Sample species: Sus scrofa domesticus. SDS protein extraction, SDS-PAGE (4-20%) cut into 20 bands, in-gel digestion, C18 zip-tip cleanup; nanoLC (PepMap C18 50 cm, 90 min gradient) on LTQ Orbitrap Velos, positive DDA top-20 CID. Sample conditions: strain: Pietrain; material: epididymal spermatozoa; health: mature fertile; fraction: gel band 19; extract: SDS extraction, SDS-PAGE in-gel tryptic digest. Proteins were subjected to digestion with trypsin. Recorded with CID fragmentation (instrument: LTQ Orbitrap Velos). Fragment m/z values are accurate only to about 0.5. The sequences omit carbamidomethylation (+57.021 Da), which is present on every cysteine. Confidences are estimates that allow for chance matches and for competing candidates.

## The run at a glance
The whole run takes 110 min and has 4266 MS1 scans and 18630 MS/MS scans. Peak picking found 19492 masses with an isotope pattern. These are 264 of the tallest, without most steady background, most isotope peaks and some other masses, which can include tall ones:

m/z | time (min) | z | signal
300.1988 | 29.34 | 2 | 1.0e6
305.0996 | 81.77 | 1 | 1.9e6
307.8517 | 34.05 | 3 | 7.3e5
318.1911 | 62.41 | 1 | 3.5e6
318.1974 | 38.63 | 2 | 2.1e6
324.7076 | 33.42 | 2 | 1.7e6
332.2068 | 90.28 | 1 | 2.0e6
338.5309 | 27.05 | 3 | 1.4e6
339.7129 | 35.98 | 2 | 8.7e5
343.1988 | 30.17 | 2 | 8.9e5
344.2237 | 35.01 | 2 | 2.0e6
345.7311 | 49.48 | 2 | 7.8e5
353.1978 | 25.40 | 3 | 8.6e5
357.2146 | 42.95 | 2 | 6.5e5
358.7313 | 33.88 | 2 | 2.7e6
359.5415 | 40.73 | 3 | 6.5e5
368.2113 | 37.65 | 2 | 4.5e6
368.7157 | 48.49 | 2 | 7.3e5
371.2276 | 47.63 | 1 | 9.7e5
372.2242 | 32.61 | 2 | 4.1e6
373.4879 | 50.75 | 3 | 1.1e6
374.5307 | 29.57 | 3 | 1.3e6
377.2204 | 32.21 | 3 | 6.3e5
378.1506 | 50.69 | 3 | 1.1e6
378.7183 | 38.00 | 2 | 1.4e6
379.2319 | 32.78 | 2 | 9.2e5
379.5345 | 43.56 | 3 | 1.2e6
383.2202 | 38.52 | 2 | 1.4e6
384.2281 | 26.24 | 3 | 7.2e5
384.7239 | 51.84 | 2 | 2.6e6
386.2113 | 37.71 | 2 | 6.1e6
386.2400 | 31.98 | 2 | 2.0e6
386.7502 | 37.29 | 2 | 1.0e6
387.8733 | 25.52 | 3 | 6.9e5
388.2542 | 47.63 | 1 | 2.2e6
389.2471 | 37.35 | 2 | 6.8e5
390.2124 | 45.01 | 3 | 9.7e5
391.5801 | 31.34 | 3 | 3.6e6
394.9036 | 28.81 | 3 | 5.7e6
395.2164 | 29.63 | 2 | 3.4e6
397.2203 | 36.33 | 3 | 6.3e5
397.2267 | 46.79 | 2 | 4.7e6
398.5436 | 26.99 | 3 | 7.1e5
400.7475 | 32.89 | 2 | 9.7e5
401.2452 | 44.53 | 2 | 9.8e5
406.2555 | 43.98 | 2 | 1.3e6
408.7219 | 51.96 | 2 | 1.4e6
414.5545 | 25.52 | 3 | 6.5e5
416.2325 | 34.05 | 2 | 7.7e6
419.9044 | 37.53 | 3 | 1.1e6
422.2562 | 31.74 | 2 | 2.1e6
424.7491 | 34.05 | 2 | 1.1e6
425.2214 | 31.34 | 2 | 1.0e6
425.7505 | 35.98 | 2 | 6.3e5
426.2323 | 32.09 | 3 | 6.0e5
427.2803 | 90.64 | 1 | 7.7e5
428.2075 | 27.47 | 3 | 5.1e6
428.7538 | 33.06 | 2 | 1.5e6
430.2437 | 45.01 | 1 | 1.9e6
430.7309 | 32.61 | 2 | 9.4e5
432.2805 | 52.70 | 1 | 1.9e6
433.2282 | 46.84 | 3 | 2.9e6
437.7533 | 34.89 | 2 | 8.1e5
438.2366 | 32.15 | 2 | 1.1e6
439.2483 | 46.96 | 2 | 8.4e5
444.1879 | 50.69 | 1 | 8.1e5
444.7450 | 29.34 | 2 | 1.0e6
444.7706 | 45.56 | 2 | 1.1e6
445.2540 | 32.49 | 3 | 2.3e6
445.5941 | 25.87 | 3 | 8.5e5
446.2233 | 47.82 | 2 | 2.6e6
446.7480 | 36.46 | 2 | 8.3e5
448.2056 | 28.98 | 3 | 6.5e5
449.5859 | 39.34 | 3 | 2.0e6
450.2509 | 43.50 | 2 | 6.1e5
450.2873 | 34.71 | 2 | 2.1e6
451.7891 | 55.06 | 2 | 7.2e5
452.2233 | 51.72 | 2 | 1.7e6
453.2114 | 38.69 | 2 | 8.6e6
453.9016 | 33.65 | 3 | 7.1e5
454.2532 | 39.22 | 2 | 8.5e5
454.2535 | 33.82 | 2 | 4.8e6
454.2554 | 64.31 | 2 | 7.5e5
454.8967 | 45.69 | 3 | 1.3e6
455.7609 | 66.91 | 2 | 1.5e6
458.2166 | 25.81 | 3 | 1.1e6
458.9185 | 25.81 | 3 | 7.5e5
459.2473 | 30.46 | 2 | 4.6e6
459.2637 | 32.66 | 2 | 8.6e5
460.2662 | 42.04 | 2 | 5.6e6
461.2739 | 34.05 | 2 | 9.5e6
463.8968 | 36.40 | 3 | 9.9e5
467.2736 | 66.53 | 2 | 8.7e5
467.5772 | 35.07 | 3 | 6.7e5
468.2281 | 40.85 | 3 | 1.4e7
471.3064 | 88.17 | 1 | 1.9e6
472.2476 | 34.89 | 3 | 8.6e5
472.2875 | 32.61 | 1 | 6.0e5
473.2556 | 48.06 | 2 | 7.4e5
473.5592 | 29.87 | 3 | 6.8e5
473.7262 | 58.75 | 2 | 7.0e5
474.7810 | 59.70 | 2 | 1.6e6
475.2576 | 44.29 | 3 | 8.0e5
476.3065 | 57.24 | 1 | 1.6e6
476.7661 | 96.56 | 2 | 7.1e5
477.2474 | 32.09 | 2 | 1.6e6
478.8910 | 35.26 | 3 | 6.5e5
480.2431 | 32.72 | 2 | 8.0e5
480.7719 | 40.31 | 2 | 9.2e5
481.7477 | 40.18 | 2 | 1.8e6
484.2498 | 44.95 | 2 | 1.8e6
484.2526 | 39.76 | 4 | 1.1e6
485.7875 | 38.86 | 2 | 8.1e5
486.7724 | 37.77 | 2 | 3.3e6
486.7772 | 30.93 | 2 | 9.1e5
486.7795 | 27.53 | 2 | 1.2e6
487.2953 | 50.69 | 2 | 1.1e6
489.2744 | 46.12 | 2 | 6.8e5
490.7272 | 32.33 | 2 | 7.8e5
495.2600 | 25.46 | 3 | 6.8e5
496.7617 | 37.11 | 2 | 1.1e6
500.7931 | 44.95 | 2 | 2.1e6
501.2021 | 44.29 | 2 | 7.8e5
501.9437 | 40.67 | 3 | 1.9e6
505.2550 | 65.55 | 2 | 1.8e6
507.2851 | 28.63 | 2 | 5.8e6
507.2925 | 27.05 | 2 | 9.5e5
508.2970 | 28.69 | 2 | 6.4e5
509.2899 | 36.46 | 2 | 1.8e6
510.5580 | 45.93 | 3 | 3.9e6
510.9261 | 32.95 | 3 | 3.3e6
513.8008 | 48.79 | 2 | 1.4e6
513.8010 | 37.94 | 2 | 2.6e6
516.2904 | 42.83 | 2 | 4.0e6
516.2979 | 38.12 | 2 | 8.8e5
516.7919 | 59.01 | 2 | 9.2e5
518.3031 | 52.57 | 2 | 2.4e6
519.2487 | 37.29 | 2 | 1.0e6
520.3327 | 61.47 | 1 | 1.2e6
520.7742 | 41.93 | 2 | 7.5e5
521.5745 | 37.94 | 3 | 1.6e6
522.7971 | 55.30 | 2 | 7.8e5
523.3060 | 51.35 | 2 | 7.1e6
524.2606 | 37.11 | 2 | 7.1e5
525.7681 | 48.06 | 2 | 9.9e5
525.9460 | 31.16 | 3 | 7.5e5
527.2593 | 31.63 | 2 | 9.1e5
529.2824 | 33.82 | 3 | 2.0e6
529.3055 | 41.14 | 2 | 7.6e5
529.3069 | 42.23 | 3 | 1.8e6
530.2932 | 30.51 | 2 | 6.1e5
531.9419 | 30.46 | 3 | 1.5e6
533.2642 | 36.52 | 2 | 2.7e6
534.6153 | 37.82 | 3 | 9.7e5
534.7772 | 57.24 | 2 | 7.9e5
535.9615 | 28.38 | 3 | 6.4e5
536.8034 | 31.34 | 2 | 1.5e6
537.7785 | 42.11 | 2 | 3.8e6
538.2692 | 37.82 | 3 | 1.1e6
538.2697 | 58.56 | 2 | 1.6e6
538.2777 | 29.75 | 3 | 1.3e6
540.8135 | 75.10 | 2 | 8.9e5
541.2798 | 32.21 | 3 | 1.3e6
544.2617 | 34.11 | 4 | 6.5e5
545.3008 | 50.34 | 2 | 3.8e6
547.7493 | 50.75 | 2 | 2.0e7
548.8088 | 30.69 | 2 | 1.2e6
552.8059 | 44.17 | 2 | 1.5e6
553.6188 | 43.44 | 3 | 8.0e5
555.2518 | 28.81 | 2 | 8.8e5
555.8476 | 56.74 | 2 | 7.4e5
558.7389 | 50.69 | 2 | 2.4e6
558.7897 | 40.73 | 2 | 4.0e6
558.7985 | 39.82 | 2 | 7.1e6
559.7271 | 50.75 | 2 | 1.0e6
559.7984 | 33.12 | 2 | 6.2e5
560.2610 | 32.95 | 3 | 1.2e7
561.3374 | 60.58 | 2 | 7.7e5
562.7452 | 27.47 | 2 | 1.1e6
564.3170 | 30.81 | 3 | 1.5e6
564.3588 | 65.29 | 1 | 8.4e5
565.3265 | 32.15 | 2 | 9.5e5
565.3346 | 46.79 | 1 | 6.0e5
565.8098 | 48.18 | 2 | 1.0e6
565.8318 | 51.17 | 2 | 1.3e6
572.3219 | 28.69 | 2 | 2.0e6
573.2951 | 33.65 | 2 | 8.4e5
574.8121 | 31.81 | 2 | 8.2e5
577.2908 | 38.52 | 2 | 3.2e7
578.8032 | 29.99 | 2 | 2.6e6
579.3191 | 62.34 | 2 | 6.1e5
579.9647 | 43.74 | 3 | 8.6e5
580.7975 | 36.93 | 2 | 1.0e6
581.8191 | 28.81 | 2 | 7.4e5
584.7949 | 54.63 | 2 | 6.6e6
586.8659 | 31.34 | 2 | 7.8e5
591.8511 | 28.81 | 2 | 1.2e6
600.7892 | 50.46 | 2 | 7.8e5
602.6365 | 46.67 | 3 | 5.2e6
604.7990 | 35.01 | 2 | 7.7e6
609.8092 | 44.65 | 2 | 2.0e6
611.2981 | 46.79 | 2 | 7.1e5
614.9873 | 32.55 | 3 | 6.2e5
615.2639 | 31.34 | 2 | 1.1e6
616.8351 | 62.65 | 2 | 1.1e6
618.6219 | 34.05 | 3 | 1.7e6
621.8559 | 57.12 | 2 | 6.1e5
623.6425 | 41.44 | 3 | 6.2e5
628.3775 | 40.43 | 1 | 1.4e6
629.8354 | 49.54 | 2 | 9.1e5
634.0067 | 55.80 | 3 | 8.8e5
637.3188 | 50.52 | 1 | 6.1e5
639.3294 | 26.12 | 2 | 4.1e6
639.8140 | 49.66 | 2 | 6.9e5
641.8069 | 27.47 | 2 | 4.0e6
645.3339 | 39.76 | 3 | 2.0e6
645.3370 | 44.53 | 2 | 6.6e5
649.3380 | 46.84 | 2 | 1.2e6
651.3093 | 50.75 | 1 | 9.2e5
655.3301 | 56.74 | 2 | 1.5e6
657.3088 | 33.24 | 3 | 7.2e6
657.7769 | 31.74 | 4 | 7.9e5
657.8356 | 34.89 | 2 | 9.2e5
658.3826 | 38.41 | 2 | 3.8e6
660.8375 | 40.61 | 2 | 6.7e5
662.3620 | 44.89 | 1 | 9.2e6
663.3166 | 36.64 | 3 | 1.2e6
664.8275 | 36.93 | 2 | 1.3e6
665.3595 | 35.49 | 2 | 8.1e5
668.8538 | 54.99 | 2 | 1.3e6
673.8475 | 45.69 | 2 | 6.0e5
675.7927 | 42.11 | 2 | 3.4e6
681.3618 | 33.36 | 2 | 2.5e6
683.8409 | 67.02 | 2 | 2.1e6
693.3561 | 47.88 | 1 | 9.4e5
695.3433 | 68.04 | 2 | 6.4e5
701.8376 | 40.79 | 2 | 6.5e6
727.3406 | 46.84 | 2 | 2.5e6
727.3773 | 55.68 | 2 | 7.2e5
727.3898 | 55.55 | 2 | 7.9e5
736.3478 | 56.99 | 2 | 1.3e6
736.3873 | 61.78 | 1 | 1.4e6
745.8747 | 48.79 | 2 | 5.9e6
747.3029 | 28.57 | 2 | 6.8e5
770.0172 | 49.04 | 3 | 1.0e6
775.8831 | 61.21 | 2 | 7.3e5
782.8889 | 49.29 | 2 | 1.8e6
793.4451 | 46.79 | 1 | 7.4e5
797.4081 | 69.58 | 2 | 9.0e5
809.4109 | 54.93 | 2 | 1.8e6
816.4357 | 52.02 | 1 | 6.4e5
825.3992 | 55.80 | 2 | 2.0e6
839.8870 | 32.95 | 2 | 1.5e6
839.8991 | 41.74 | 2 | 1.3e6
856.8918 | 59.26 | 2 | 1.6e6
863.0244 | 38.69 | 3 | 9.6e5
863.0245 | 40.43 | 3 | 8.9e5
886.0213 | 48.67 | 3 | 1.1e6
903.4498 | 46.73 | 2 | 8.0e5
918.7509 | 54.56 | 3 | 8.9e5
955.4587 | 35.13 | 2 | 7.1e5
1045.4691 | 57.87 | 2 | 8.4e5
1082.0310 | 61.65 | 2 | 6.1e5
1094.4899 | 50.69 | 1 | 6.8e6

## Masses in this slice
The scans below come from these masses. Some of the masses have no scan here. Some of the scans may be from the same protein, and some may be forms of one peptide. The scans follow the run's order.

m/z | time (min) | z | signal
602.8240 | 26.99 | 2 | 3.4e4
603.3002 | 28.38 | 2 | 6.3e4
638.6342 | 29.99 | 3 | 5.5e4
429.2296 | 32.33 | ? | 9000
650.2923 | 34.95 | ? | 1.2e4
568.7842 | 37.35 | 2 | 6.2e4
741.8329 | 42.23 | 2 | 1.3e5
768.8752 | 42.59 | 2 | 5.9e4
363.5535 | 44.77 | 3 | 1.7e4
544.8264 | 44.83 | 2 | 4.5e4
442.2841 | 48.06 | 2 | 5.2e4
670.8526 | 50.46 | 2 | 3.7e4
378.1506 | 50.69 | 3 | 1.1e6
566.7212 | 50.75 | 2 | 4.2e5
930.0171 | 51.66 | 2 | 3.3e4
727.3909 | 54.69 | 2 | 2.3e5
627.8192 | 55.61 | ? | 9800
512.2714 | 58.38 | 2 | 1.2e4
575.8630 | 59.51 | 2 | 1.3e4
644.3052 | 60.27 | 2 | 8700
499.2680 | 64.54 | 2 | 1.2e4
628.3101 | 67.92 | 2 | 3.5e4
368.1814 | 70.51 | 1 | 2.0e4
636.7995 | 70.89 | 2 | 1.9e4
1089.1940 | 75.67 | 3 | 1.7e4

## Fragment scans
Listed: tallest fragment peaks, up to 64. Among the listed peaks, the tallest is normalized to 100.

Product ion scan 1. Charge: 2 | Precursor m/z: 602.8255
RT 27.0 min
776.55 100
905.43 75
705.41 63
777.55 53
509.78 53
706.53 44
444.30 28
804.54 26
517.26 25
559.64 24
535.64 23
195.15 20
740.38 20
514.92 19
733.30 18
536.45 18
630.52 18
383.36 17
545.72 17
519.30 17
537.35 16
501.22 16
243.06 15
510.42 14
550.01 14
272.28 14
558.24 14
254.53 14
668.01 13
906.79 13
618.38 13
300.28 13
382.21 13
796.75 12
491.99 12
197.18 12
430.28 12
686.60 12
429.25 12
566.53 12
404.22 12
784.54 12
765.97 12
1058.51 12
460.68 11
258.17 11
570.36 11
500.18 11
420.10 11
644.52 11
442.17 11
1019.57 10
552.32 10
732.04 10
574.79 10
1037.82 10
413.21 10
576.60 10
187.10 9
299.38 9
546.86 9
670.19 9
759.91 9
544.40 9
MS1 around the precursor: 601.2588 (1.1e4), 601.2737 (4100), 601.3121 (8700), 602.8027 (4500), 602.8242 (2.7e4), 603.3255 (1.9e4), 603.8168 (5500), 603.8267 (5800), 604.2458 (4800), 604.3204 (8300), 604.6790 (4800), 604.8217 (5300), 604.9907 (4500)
Ranked matches: {"DALEASTLKEK": 0.99}
From: Coiled-coil domain containing 183 (A0A4X1SEE0)
Peak assignments: b2 (187.10), y2-H2O (258.17), a3 (272.28), b3 (300.28), y3 (404.22), b4 (429.25), b5 (500.18), y9++ (509.78), y4 (517.26), y5 (618.38), b7-H2O (670.19), y6 (705.41), y7 (776.55), y7 13C (777.55), y8 (905.43), b10 (1058.51)

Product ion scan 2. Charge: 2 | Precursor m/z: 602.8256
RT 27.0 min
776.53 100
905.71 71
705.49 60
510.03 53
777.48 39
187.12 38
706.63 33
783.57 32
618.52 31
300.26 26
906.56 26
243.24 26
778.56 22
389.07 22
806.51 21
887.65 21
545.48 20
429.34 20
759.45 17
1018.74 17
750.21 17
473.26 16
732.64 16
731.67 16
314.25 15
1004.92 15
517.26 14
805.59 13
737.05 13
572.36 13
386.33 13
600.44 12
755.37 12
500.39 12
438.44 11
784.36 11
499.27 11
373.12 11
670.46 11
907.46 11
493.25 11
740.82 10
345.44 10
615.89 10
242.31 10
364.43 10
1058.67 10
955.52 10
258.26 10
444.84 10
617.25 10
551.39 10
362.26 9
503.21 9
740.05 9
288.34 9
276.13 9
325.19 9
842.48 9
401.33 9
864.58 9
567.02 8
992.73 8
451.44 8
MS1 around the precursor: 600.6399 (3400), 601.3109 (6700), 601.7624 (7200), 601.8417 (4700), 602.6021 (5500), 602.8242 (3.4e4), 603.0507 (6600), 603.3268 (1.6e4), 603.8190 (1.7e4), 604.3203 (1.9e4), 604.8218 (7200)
The same precursor as scan 1 and at about the same time. Shared peaks include scan 1's b4, b5, b10, y5, y6, y7, y8 and y9++.
Ranked matches: {"DALEASTLKEK": 0.99}
From: Coiled-coil domain containing 183 (A0A4X1SEE0)
Peak assignments: b2 (187.12), y2-H2O (258.26), y2 (276.13), b3 (300.26), y3-H2O (386.33), y7++ (389.07), a4 (401.33), b4 (429.34), b5 (500.39), y9++ (510.03), y10++ (545.48), y5-H2O (600.44), y5 (618.52), b7-H2O (670.46), y6 (705.49), y6 13C (706.63), y7 (776.53), y7 13C (777.48), b8-H2O (783.57), y8 (905.71), y8 13C (906.56), y9 (1018.74), b10 (1058.67)

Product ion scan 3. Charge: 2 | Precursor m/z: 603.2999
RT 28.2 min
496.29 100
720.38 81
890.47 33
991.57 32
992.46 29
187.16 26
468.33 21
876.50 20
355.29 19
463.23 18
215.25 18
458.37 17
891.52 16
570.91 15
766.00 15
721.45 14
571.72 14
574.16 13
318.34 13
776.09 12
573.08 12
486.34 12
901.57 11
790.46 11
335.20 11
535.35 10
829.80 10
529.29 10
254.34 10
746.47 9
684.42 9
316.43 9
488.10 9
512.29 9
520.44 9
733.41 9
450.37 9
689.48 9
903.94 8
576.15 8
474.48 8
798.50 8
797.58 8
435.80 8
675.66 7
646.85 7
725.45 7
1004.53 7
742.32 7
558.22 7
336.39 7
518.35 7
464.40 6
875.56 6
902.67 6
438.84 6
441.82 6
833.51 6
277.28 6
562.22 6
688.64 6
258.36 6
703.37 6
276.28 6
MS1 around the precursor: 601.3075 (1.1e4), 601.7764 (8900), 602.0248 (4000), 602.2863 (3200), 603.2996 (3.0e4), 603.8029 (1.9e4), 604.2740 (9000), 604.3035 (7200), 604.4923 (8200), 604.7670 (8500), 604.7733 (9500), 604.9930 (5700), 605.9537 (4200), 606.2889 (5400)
Ranked matches: {"TITGLQEQCR": 0.99}
From: Coiled-coil domain containing 183 (A0A4X1SEE0)
Peak assignments: a2 (187.16), b2 (215.25), y2 (335.20), b4-H2O (355.29), a5 (458.37), y3 (463.23), y3 13C (464.40), b5-H2O (468.33), b5 (486.34), y8++ (496.29), y5-NH3 (703.37), y5 (720.38), y5 13C (721.45), b7-H2O (725.45), y6 (833.51), y7 (890.47), y7 13C (891.52), y8 (991.57)

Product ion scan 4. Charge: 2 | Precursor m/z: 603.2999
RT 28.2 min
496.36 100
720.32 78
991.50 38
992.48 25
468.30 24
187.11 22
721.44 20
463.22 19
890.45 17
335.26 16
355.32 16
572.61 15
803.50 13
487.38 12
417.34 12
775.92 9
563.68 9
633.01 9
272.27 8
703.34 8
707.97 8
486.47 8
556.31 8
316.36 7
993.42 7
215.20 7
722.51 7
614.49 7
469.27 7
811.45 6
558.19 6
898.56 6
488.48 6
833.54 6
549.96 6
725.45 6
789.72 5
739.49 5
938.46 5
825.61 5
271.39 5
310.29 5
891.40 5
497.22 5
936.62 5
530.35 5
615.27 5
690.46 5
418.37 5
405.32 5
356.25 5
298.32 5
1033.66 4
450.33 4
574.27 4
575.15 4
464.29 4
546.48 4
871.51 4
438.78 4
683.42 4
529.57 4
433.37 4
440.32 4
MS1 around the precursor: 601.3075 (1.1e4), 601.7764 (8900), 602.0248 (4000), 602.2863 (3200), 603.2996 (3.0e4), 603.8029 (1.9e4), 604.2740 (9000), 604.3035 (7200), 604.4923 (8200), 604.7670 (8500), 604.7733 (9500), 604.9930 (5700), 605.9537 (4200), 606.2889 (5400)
Same precursor as scan 3 and at about the same time. Recurring here: scan 3's b5, y2, y3, y5, y6, y7, y8 and y8++.
Ranked matches: {"TITGLQEQCR": 0.99}
From: Coiled-coil domain containing 183 (A0A4X1SEE0)
Peak assignments: a2 (187.11), b2 (215.20), b3-H2O (298.32), b3 (316.36), y2 (335.26), b4-H2O (355.32), y6++ (417.34), y3 (463.22), y3 13C (464.29), b5-H2O (468.30), b5-H2O 13C (469.27), b5 (486.47), y8-H2O++ (487.38), y8++ (496.36), y4-H2O (574.27), b6 (614.49), y5-NH3 (703.34), y5 (720.32), y5 13C (721.44), b7-H2O (725.45), y6 (833.54), b8 (871.51), y7 (890.45), y7 13C (891.40), y8 (991.50), y8 13C (992.48)

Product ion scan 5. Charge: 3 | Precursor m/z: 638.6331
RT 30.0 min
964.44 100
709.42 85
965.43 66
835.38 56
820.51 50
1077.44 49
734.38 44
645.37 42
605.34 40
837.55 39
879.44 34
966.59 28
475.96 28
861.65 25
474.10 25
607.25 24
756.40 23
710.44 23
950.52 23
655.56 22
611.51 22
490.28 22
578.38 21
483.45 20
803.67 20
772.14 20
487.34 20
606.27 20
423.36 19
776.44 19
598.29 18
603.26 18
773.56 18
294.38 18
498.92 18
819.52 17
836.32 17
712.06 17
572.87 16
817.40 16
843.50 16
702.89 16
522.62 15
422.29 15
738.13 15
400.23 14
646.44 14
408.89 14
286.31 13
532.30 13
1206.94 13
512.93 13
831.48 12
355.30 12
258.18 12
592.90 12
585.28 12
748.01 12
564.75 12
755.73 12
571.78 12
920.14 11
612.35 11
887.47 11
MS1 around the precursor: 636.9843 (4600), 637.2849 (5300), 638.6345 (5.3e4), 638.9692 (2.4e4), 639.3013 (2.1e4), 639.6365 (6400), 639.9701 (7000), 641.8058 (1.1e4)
Ranked matches: {"REGFDETEIQSAEKM(ox)K": 0.99}
From: Polycystin-2-like protein 2 (PKD2L2, I3LK18)
Peak assignments: a2 (258.18), b2 (286.31), y3 (422.29), y8++ (475.96), b4 (490.28), b10++ (603.26), b5 (605.34), b5 13C (606.27), y11++ (655.56), y6 (709.42), y6 13C (710.44), b6 (734.38), b7-H2O (817.40), b7 (835.38), b7 13C (836.32), y7 (837.55), y15++ (879.44), y8 (950.52), b8 (964.44), b8 13C (965.43), b9 (1077.44)

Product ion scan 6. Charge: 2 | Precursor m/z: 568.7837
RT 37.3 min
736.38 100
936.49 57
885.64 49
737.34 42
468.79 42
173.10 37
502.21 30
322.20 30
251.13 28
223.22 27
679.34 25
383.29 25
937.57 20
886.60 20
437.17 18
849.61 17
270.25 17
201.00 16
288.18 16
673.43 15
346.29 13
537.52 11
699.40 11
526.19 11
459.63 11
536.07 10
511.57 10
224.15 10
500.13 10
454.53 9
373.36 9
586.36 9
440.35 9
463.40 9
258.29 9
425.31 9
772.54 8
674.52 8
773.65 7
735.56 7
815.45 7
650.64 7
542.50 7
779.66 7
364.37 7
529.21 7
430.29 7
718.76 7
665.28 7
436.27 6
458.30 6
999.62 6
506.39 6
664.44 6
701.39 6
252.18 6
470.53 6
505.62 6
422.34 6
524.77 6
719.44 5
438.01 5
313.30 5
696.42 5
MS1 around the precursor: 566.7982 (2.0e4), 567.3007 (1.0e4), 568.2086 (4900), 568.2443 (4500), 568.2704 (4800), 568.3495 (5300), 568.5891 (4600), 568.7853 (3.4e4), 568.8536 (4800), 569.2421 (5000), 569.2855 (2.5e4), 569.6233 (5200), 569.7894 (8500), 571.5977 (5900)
Ranked matches: {"TVSIGIEDM(ox)R": 0.99}
From: Fibronectin type III domain containing 8 (FNDC8, A0A8D1APK1)
Peak assignments: a2 (173.10), b3-H2O (270.25), b3 (288.18), y2 (322.20), a4 (373.36), b4-H2O (383.29), y7++ (425.31), a5 (430.29), y3 (437.17), y3 13C (438.01), b5-H2O (440.35), b5 (458.30), y8++ (468.79), y5 (679.34), y6-NH3 (719.44), y6 (736.38), y6 13C (737.34), b8 (815.45), y8 (936.49), y8 13C (937.57)

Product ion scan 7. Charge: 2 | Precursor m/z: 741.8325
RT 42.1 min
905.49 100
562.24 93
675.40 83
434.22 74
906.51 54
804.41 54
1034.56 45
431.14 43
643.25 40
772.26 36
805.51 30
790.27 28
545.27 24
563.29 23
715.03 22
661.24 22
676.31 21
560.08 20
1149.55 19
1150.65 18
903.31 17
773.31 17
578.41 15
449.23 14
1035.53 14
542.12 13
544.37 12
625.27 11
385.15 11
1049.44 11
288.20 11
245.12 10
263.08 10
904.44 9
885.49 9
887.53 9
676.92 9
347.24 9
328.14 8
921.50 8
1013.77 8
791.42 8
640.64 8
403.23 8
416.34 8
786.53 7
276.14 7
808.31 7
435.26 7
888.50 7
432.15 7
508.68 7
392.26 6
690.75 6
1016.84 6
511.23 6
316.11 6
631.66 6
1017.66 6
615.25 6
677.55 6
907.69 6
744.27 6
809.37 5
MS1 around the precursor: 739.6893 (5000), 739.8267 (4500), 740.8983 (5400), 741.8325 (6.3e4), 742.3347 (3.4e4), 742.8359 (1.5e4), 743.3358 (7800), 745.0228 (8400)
Ranked matches: {"EGFDETEIQSAEK": 0.99}
From: Polycystin-2-like protein 2 (PKD2L2, I3LK18)
Peak assignments: y2 (276.14), b3-H2O (316.11), y3 (347.24), y4-H2O (416.34), b4-H2O (431.14), y4 (434.22), y4 13C (435.26), b4 (449.23), y5-H2O (544.37), y5-NH3 (545.27), y5 (562.24), y5 13C (563.29), b6-H2O (661.24), y6 (675.40), y6 13C (676.31), y7-H2O (786.53), b7-H2O (790.27), b7-H2O 13C (791.42), y7 (804.41), y7 13C (805.51), b7 (808.31), y8-H2O (887.53), b8-H2O (903.31), b8-H2O 13C (904.44), y8 (905.49), y8 13C (906.51), b8 (921.50), y9 (1034.56), y9 13C (1035.53), b9 (1049.44), y10 (1149.55)

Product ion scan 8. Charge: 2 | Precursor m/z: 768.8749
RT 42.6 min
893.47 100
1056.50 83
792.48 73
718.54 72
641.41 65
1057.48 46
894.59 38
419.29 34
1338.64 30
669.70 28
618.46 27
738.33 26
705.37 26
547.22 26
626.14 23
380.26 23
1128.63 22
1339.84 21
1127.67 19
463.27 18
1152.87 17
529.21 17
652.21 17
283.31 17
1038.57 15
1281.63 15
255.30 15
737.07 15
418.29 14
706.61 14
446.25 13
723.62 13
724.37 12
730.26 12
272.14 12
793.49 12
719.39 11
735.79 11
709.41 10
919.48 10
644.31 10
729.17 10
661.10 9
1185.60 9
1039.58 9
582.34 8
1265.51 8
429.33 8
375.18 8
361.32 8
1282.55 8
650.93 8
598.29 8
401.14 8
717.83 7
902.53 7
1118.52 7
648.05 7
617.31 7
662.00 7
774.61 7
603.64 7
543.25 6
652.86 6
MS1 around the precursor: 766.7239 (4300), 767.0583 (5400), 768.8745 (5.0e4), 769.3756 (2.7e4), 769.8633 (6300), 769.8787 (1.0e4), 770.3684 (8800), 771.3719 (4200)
Ranked matches: {"TPGPGAYTSSAQFPR": 0.99}
From: Uncharacterized protein C2orf61 homolog (A0A480ERX7)
Peak assignments: y2 (272.14), y3-H2O (401.14), y3 (419.29), b6-H2O (463.27), y4 (547.22), y5 (618.46), y12++ (641.41), b7 (644.31), y6 (705.37), y14++ (718.54), y7 (792.48), y7 13C (793.49), y8 (893.47), y8 13C (894.59), b10 (919.48), y9-H2O (1038.57), y9-H2O 13C (1039.58), y9 (1056.50), y9 13C (1057.48), b12 (1118.52), y10 (1127.67), b13 (1265.51), y12 (1281.63), y12 13C (1282.55), y13 (1338.64), y13 13C (1339.84)

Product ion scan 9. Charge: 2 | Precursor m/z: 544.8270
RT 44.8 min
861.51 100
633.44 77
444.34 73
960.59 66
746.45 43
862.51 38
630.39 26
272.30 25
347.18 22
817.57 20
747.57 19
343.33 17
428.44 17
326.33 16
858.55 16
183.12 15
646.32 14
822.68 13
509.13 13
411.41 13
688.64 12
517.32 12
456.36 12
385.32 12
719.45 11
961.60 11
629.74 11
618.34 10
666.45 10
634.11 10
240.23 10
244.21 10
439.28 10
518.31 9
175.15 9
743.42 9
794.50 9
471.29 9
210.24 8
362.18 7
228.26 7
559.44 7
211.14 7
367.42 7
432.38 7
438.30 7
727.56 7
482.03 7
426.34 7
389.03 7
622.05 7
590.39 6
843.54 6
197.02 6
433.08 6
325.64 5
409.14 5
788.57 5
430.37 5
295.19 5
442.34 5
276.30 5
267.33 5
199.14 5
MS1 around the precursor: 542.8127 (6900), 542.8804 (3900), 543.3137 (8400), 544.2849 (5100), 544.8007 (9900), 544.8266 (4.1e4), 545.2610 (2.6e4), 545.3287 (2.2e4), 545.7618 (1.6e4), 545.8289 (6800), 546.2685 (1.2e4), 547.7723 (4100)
Ranked matches: {"KVDITFIPR": 0.99}
From: Ankyrin repeat and EF-hand domain containing 1 (A0A8D0TF36)
Peak assignments: y1 (175.15), b2-H2O (210.24), b2 (228.26), y2 (272.30), b3-NH3 (326.33), b3 (343.33), y3 (385.32), b4-H2O (438.30), b4-NH3 (439.28), b4 (456.36), y5 (633.44), y6 (746.45), y6 13C (747.57), b7 (817.57), y7-H2O (843.54), y7 (861.51), y7 13C (862.51), y8 (960.59), y8 13C (961.60)

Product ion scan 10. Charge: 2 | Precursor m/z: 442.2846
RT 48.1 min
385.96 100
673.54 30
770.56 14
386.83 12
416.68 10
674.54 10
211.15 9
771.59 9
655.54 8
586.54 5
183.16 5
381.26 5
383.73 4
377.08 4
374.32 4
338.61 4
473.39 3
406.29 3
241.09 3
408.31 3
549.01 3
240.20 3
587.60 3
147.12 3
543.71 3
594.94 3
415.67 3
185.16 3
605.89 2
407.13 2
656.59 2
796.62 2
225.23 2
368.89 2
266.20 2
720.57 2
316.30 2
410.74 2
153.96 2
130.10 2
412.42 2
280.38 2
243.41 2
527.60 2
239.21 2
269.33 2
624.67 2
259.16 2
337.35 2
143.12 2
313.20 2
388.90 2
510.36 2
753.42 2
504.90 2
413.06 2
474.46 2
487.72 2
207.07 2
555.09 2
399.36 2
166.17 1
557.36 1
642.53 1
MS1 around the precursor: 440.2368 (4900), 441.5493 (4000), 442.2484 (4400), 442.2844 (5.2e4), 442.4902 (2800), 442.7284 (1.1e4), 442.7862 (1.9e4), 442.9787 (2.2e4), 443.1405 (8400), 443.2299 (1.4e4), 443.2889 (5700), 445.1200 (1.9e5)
Ranked matches: {"IPSLVNIK": 0.99}
From: Small membrane A-kinase anchor protein (C15H2orf88, A0A8D0SAJ7)
Peak assignments: y1-NH3 (130.10), y1 (147.12), a2 (183.16), b2 (211.15), b3-H2O (280.38), y3 (374.32), y7++ (385.96), y4 (473.39), y5 (586.54), y6-H2O (655.54), y6-H2O 13C (656.59), y6 (673.54), y6 13C (674.54), b7-NH3 (720.57), y7 (770.56), y7 13C (771.59)

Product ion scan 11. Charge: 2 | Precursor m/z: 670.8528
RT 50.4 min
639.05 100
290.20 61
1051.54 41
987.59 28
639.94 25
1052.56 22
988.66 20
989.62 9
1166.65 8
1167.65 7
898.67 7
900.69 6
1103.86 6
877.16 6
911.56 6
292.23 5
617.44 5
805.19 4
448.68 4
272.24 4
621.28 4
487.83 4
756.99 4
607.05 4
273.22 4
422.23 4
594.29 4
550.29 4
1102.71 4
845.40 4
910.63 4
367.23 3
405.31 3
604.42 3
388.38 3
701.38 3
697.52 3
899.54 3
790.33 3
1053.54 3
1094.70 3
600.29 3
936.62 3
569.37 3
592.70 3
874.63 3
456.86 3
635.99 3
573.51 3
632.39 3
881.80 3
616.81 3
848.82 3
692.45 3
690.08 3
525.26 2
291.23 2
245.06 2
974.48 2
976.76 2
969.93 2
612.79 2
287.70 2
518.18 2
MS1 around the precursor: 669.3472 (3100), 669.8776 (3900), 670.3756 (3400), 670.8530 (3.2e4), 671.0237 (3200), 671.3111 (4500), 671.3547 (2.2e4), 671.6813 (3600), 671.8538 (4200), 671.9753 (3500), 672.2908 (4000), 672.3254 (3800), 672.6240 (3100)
Ranked matches: {"(pyro)-QVRPM(ox)LLVDDR": 0.80}
From: Haloacid dehalogenase-like hydrolase domain-containing protein 2 (HDHD2, A0A4X1UNP4), if the peptide is right
Peak assignments: y2-H2O (272.24), y2 (290.20), b3 (367.23), y3 (405.31), b5-NH3 (594.29), y5-NH3 (600.29), y5 (617.44), b8 (936.62), y8 (974.48), b9 (1051.54), b9 13C (1052.56), b10 (1166.65), b10 13C (1167.65)

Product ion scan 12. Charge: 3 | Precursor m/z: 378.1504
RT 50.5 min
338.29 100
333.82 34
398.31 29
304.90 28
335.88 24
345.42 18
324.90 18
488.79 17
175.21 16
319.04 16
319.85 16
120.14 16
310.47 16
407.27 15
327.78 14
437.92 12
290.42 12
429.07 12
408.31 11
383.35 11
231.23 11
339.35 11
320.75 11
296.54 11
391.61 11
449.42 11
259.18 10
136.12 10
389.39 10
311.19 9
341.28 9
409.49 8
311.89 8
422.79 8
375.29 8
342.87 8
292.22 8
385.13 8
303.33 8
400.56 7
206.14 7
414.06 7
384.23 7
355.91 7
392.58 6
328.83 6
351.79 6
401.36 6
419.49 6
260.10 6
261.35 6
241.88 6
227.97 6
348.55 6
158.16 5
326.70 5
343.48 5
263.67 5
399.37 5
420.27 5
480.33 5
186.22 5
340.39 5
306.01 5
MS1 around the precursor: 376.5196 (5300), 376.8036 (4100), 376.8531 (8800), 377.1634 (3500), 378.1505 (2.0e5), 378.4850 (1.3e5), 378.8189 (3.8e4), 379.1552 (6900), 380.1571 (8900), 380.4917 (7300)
Ranked matches: {"M(ox)DGFM(ox)GEGTR": 0.85}
From: Unconventional myosin-X (MYO10, A0A8D1Z8D5)
Peak assignments: y1 (175.21), y6++ (333.82), y7++ (407.27)

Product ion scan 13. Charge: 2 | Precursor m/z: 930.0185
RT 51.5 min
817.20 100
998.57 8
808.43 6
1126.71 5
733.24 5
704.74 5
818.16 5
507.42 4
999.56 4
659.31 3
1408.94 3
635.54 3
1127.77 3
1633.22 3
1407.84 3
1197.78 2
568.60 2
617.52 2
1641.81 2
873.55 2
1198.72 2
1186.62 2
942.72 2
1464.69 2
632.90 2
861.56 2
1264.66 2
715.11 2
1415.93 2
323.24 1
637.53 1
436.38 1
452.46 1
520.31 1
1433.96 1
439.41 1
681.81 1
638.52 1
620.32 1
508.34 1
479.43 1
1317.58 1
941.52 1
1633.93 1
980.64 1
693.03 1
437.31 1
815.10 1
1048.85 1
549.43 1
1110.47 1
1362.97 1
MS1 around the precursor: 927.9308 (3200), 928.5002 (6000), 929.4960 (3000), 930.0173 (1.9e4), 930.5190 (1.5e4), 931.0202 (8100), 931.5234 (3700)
Ranked matches: {"LIPAGPIAQGTTTSAYVAK": 0.99}
From: Phosphodiesterase (PDE10A, A0A287B941)
Peak assignments: y14++ (704.74), y17++ (817.20), y18++ (873.55), y10 (998.57), y10 13C (999.56), y11 (1126.71), y11 13C (1127.77), y12 (1197.78), y12 13C (1198.72), y14 (1407.84), b17 (1641.81)

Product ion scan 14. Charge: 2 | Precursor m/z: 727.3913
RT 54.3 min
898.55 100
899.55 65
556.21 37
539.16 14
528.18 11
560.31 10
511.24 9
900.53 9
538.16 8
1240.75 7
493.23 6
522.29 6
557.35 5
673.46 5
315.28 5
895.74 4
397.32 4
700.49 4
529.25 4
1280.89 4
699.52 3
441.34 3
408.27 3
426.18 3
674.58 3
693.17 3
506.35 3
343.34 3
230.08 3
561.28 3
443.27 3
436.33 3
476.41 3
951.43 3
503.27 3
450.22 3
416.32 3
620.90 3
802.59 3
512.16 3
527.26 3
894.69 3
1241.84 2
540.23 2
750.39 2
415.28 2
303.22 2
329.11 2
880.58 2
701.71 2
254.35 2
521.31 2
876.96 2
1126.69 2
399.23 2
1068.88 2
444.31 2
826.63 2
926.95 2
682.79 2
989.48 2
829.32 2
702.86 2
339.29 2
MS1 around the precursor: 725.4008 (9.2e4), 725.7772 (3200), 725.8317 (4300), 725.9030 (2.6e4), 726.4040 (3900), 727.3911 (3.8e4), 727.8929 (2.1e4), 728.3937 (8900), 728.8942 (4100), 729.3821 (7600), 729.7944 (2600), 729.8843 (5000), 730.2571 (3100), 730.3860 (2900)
Ranked matches: {"NVN(deam)GGIPQLGSLQR": 0.98}
From: Hyaluronidase (SPAM1, A0A8D0XRK2)
Peak assignments: y2 (303.22), b3 (329.11), y3-NH3 (399.23), a5 (415.28), y3 (416.32), b5-NH3 (426.18), b5 (443.27), y4 (503.27), y9++ (506.35), a6 (528.18), b6-H2O (538.16), b6-NH3 (539.16), b6-NH3 13C (540.23), b6 (556.21), b6 13C (557.35), y5 (560.31), y5 13C (561.28), y12++ (620.90), y6 (673.46), y8-H2O (880.58), y8 (898.55), y8 13C (899.55), b10 (951.43), y12 (1240.75), y12 13C (1241.84)

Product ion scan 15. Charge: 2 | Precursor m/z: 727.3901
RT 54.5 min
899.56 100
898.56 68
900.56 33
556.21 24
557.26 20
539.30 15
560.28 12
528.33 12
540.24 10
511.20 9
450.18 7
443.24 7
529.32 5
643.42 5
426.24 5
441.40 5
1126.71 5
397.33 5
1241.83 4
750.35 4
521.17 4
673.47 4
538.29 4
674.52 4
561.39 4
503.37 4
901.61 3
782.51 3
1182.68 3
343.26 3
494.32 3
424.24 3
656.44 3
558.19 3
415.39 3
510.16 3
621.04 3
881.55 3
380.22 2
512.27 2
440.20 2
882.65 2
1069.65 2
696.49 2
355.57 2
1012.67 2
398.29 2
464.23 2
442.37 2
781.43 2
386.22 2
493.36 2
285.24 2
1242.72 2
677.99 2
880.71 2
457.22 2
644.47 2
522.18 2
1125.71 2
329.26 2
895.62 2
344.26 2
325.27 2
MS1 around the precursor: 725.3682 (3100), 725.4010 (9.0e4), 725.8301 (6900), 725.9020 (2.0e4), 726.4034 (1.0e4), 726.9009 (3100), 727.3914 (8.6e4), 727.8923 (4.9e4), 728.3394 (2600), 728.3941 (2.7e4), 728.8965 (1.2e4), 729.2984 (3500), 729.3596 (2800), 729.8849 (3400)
Same precursor as scan 14 and at about the same time. The peaks in common include scan 14's b5, b6, y4, y5, y6, y8 and y12++.
Ranked matches: {"NVN(deam)GGIPQLGSLQR": 0.95}
From: Hyaluronidase (SPAM1, A0A8D0XRK2)
Peak assignments: y2-H2O (285.24), b4 (386.22), b5-NH3 (426.24), b5 (443.24), y4 (503.37), a6 (528.33), b6-H2O (538.29), b6-NH3 (539.30), b6 (556.21), y5 (560.28), y5 13C (561.39), y12++ (621.04), y6-NH3 (656.44), y6 (673.47), b8 (781.43), y8-NH3 (881.55), y8 (898.56)

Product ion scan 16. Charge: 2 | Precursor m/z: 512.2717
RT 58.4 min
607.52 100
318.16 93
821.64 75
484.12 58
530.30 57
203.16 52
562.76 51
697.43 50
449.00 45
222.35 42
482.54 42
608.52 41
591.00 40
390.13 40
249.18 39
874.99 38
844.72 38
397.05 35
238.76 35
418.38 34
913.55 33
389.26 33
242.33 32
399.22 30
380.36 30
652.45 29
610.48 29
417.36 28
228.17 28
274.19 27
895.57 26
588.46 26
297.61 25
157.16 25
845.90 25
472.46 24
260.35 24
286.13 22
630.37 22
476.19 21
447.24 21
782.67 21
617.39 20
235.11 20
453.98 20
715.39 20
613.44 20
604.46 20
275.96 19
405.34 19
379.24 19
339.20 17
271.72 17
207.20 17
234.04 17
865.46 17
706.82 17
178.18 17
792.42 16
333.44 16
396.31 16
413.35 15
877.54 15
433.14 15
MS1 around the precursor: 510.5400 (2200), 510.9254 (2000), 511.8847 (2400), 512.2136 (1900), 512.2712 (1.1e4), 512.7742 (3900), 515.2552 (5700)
Ranked matches: {"SDDVISFIK": 0.99}
From: AAA+ ATPase domain-containing protein (A0A8D1PY09)
Peak assignments: b2 (203.16), y2-H2O (242.33), y2 (260.35), b3 (318.16), y3-H2O or a4 (389.26), b4-H2O (399.22), b4 (417.36), b5 (530.30), y5 (607.52), y5 13C (608.52), b6 (617.39), y7 (821.64), b8 (877.54)

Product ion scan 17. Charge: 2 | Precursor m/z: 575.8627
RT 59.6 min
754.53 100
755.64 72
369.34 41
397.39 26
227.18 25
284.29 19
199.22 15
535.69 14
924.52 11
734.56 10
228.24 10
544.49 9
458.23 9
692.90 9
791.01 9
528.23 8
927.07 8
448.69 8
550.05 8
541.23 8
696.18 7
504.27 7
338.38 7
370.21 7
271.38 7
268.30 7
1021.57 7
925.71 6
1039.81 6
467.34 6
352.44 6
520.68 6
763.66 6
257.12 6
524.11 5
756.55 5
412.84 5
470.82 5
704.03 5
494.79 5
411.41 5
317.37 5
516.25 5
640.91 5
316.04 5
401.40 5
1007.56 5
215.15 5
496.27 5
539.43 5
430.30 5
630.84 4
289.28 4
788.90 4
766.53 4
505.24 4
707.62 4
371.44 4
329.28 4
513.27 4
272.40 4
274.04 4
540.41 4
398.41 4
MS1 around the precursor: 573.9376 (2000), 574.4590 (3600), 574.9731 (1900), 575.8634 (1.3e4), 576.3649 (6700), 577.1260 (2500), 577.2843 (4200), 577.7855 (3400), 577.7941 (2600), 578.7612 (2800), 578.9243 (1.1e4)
Ranked matches: {"LIGIPLPTAQK": 0.60}
From: Coiled-coil domain containing 183 (A0A4X1SEE0), if the peptide is right
Peak assignments: a2 (199.22), b2 (227.18), b3 (284.29), a4 (369.34), b4 (397.39), b4 13C (398.41), y4-NH3 (430.30), y5 (544.49), y7 (754.53), y9 (924.52), y9 13C (925.71)

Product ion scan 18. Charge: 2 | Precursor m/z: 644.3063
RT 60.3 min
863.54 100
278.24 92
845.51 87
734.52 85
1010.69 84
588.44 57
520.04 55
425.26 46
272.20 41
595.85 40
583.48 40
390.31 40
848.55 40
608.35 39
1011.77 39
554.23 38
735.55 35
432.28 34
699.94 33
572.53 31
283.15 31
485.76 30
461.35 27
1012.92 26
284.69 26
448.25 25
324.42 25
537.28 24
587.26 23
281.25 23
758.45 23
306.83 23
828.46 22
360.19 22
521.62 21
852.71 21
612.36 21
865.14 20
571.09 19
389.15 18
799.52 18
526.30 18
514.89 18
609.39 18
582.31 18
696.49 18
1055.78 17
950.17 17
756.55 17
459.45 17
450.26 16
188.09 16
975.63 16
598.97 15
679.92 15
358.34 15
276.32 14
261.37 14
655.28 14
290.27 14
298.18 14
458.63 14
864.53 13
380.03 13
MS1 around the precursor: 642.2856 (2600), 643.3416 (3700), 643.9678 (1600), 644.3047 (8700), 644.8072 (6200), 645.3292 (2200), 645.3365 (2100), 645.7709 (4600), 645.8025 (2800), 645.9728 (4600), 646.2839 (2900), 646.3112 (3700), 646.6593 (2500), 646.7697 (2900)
Ranked matches: {"NM(diox)FETPFLTR": 0.90}
From: Lactadherin (MFGE8, P79385)
Peak assignments: y2 (276.32), b2 (278.24), y3 (389.15), b3 (425.26), y7++ (432.28), a4 (526.30), b4-NH3 (537.28), b4 (554.23), b5 (655.28), y6 (734.52), y6 13C (735.55), y7 (863.54), y7 13C (864.53), y8 (1010.69), y8 13C (1011.77)

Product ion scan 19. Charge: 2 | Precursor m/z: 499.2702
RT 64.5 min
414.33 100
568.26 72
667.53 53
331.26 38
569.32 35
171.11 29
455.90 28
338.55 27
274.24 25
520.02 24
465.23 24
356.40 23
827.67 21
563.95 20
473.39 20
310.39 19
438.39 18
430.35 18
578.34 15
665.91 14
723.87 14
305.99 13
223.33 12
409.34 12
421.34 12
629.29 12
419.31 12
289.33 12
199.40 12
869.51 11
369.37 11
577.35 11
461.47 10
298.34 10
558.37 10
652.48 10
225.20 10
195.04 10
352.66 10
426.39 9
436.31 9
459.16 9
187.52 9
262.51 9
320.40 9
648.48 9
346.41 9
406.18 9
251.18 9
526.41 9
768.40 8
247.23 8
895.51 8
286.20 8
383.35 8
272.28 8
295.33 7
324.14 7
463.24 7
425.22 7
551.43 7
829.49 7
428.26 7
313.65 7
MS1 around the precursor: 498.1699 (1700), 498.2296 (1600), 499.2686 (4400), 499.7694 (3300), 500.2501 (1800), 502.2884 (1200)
Ranked matches: {"GLCVFFVR": 0.95}
From: AAA+ ATPase domain-containing protein (A0A8D1PY09)
Peak assignments: b2 (171.11), y2 (274.24), b3 (331.26), y6++ (414.33), y3 (421.34), b4 (430.35), y4-NH3 (551.43), y4 (568.26), y4 13C (569.32), b5 (577.35), y5 (667.53), y6 (827.67)

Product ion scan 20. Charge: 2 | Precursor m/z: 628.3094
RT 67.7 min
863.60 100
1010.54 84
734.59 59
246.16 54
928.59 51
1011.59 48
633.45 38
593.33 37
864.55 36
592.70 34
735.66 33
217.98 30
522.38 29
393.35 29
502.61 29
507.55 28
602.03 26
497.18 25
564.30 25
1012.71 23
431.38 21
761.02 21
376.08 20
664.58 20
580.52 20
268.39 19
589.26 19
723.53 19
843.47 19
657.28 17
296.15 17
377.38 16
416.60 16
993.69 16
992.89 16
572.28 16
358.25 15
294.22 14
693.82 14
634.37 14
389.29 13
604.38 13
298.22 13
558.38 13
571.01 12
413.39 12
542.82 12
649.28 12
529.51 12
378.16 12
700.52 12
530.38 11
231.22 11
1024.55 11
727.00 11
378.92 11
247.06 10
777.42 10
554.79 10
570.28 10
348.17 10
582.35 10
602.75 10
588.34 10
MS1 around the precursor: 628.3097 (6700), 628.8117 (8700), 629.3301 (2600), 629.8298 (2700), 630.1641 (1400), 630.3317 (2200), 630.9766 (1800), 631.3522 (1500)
Relative to scan 18, the neutral mass is about 31.99 Da lighter. Recurring here: scan 18's y3, y6, y7 and y8. Moved by the same mass: scan 18's b2 to 246.16, b3 to 393.35, b4 to 522.38.
Ranked matches: {"NMFETPFLTR": 0.98}
From: Lactadherin (MFGE8, P79385)
Peak assignments: b2 (246.16), y3 (389.29), b3 (393.35), b4 (522.38), y5 (633.45), y5 13C (634.37), y6 (734.59), y6 13C (735.66), y7 (863.60), y7 13C (864.55), y8 (1010.54), y8 13C (1011.59)

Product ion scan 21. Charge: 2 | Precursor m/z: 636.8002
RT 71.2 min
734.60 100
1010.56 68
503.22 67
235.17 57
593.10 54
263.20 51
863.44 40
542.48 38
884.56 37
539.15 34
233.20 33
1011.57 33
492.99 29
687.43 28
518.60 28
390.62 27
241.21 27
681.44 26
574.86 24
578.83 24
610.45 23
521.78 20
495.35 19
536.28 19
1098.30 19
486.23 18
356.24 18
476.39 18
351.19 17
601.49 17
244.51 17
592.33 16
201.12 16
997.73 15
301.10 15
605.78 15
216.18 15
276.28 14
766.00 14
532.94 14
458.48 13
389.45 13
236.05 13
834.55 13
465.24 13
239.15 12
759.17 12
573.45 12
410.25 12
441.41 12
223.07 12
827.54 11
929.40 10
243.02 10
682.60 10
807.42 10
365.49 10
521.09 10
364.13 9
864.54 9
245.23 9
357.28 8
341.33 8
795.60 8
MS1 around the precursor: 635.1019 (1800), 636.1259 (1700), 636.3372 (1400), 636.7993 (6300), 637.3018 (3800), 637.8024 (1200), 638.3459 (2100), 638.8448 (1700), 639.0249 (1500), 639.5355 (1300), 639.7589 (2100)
Against scan 20, the neutral mass is about 16.98 Da heavier. Shared peaks include scan 20's y3, y6, y7 and y8. Shifted by that mass: that scan's b2 to 263.20, b3 to 410.25, b4 to 539.15.
Ranked matches: {"N(deam)M(ox)FETPFLTR": 0.99}
From: Lactadherin (MFGE8, P79385)
Peak assignments: a2 (235.17), b2 (263.20), y2 (276.28), y3 (389.45), b3 (410.25), b4-H2O (521.09), y4 (536.28), b4 (539.15), y6 (734.60), y7 (863.44), y7 13C (864.54), b7 (884.56), y8 (1010.56), y8 13C (1011.57), b9 (1098.30)

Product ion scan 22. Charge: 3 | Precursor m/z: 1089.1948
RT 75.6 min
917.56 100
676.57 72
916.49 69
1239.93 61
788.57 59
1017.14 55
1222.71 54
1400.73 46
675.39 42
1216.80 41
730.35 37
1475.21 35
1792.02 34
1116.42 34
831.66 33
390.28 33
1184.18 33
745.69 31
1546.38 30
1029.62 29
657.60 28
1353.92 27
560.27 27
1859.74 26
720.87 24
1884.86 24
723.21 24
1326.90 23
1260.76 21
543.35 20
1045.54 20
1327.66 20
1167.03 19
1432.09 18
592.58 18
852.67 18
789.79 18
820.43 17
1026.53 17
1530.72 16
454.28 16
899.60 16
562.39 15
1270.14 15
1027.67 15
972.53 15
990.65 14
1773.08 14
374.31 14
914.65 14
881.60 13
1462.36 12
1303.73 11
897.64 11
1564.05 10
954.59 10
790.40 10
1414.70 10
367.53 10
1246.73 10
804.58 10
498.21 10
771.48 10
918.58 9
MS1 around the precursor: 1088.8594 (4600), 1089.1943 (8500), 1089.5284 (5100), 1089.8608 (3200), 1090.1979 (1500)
Ranked matches: {"LDNQGKFNAWTAQSNSASEWLQIDLGSQR with an M+1 precursor": 0.45, "LDNQGKFN(deam)AWTAQSNSASEWLQIDLGSQR": 0.15, "LDNQ(deam)GKFNAWTAQSNSASEWLQIDLGSQR": 0.10, "LDN(deam)QGKFNAWTAQSNSASEWLQIDLGSQR": 0.10}
From: Lactadherin (MFGE8, P79385)
Peak assignments, assuming the first: y3 (390.28), b4-NH3 (454.28), y5-NH3 (543.35), y5 (560.27), y6 (675.39), y7-NH3 (771.48), y7 (788.57), y15++ (852.67), y8-NH3 or b8-H2O (899.60), y8 (916.49), b8 or b17++ (917.56), y9 (1029.62), b25-H2O++ (1400.73), y12-NH3 (1414.70)

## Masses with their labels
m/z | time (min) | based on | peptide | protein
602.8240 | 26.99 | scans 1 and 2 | DALEASTLKEK | Coiled-coil domain containing 183 (A0A4X1SEE0)
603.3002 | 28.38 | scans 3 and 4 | TITGLQEQCR | Coiled-coil domain containing 183 (A0A4X1SEE0)
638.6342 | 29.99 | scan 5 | REGFDETEIQSAEKM(ox)K | PKD2L2
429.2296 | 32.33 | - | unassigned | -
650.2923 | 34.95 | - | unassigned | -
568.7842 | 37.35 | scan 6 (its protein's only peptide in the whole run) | TVSIGIEDM(ox)R | FNDC8 (rests on one peptide)
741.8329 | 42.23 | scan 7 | EGFDETEIQSAEK | PKD2L2
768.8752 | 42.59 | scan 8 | TPGPGAYTSSAQFPR | Uncharacterized protein C2orf61 homolog (A0A480ERX7)
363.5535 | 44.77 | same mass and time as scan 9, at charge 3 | KVDITFIPR | Ankyrin repeat and EF-hand domain containing 1 (A0A8D0TF36)
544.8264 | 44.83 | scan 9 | KVDITFIPR | Ankyrin repeat and EF-hand domain containing 1 (A0A8D0TF36)
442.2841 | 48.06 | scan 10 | IPSLVNIK | C15H2orf88
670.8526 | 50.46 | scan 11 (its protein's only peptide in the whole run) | (pyro)-QVRPM(ox)LLVDDR (uncertain) | HDHD2, if the peptide is right (rests on one peptide)
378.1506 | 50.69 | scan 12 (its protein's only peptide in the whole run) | M(ox)DGFM(ox)GEGTR | MYO10 (rests on one peptide)
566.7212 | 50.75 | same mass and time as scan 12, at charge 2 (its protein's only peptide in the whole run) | M(ox)DGFM(ox)GEGTR | MYO10 (rests on one peptide)
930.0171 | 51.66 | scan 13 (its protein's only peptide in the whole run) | LIPAGPIAQGTTTSAYVAK | PDE10A (rests on one peptide)
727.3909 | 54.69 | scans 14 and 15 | NVN(deam)GGIPQLGSLQR | SPAM1
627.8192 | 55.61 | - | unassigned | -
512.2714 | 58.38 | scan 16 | SDDVISFIK | AAA+ ATPase domain-containing protein (A0A8D1PY09)
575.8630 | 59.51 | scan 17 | LIGIPLPTAQK (uncertain) | Coiled-coil domain containing 183 (A0A4X1SEE0), if the peptide is right
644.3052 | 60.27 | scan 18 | NM(diox)FETPFLTR | MFGE8
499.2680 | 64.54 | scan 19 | GLCVFFVR | AAA+ ATPase domain-containing protein (A0A8D1PY09)
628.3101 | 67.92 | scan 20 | NMFETPFLTR | MFGE8
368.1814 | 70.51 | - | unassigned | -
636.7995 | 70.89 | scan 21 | N(deam)M(ox)FETPFLTR | MFGE8
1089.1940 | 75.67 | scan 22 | LDNQGKFNAWTAQSNSASEWLQIDLGSQR with an M+1 precursor (modification uncertain) | MFGE8

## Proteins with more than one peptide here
- Scans 1, 2, 3 and 4: 2 peptides of Coiled-coil domain containing 183 (A0A4X1SEE0). These scans cover residues 18-27 and 470-480 of its 535 residues. Scan 17 may belong here too.
- Scans 5 and 7: 2 peptides of Polycystin-2-like protein 2 (PKD2L2, I3LK18). These scans cover residues 551-566 of its 626 residues.
- Scans 16 and 19: 2 peptides of AAA+ ATPase domain-containing protein (A0A8D1PY09). These scans cover residues 252-259 and 1113-1121 of its 4722 residues.
- Scans 18, 20, 21 and 22: 2 peptides of Lactadherin (MFGE8, P79385). These scans cover residues 291-319 and 378-387 of its 409 residues.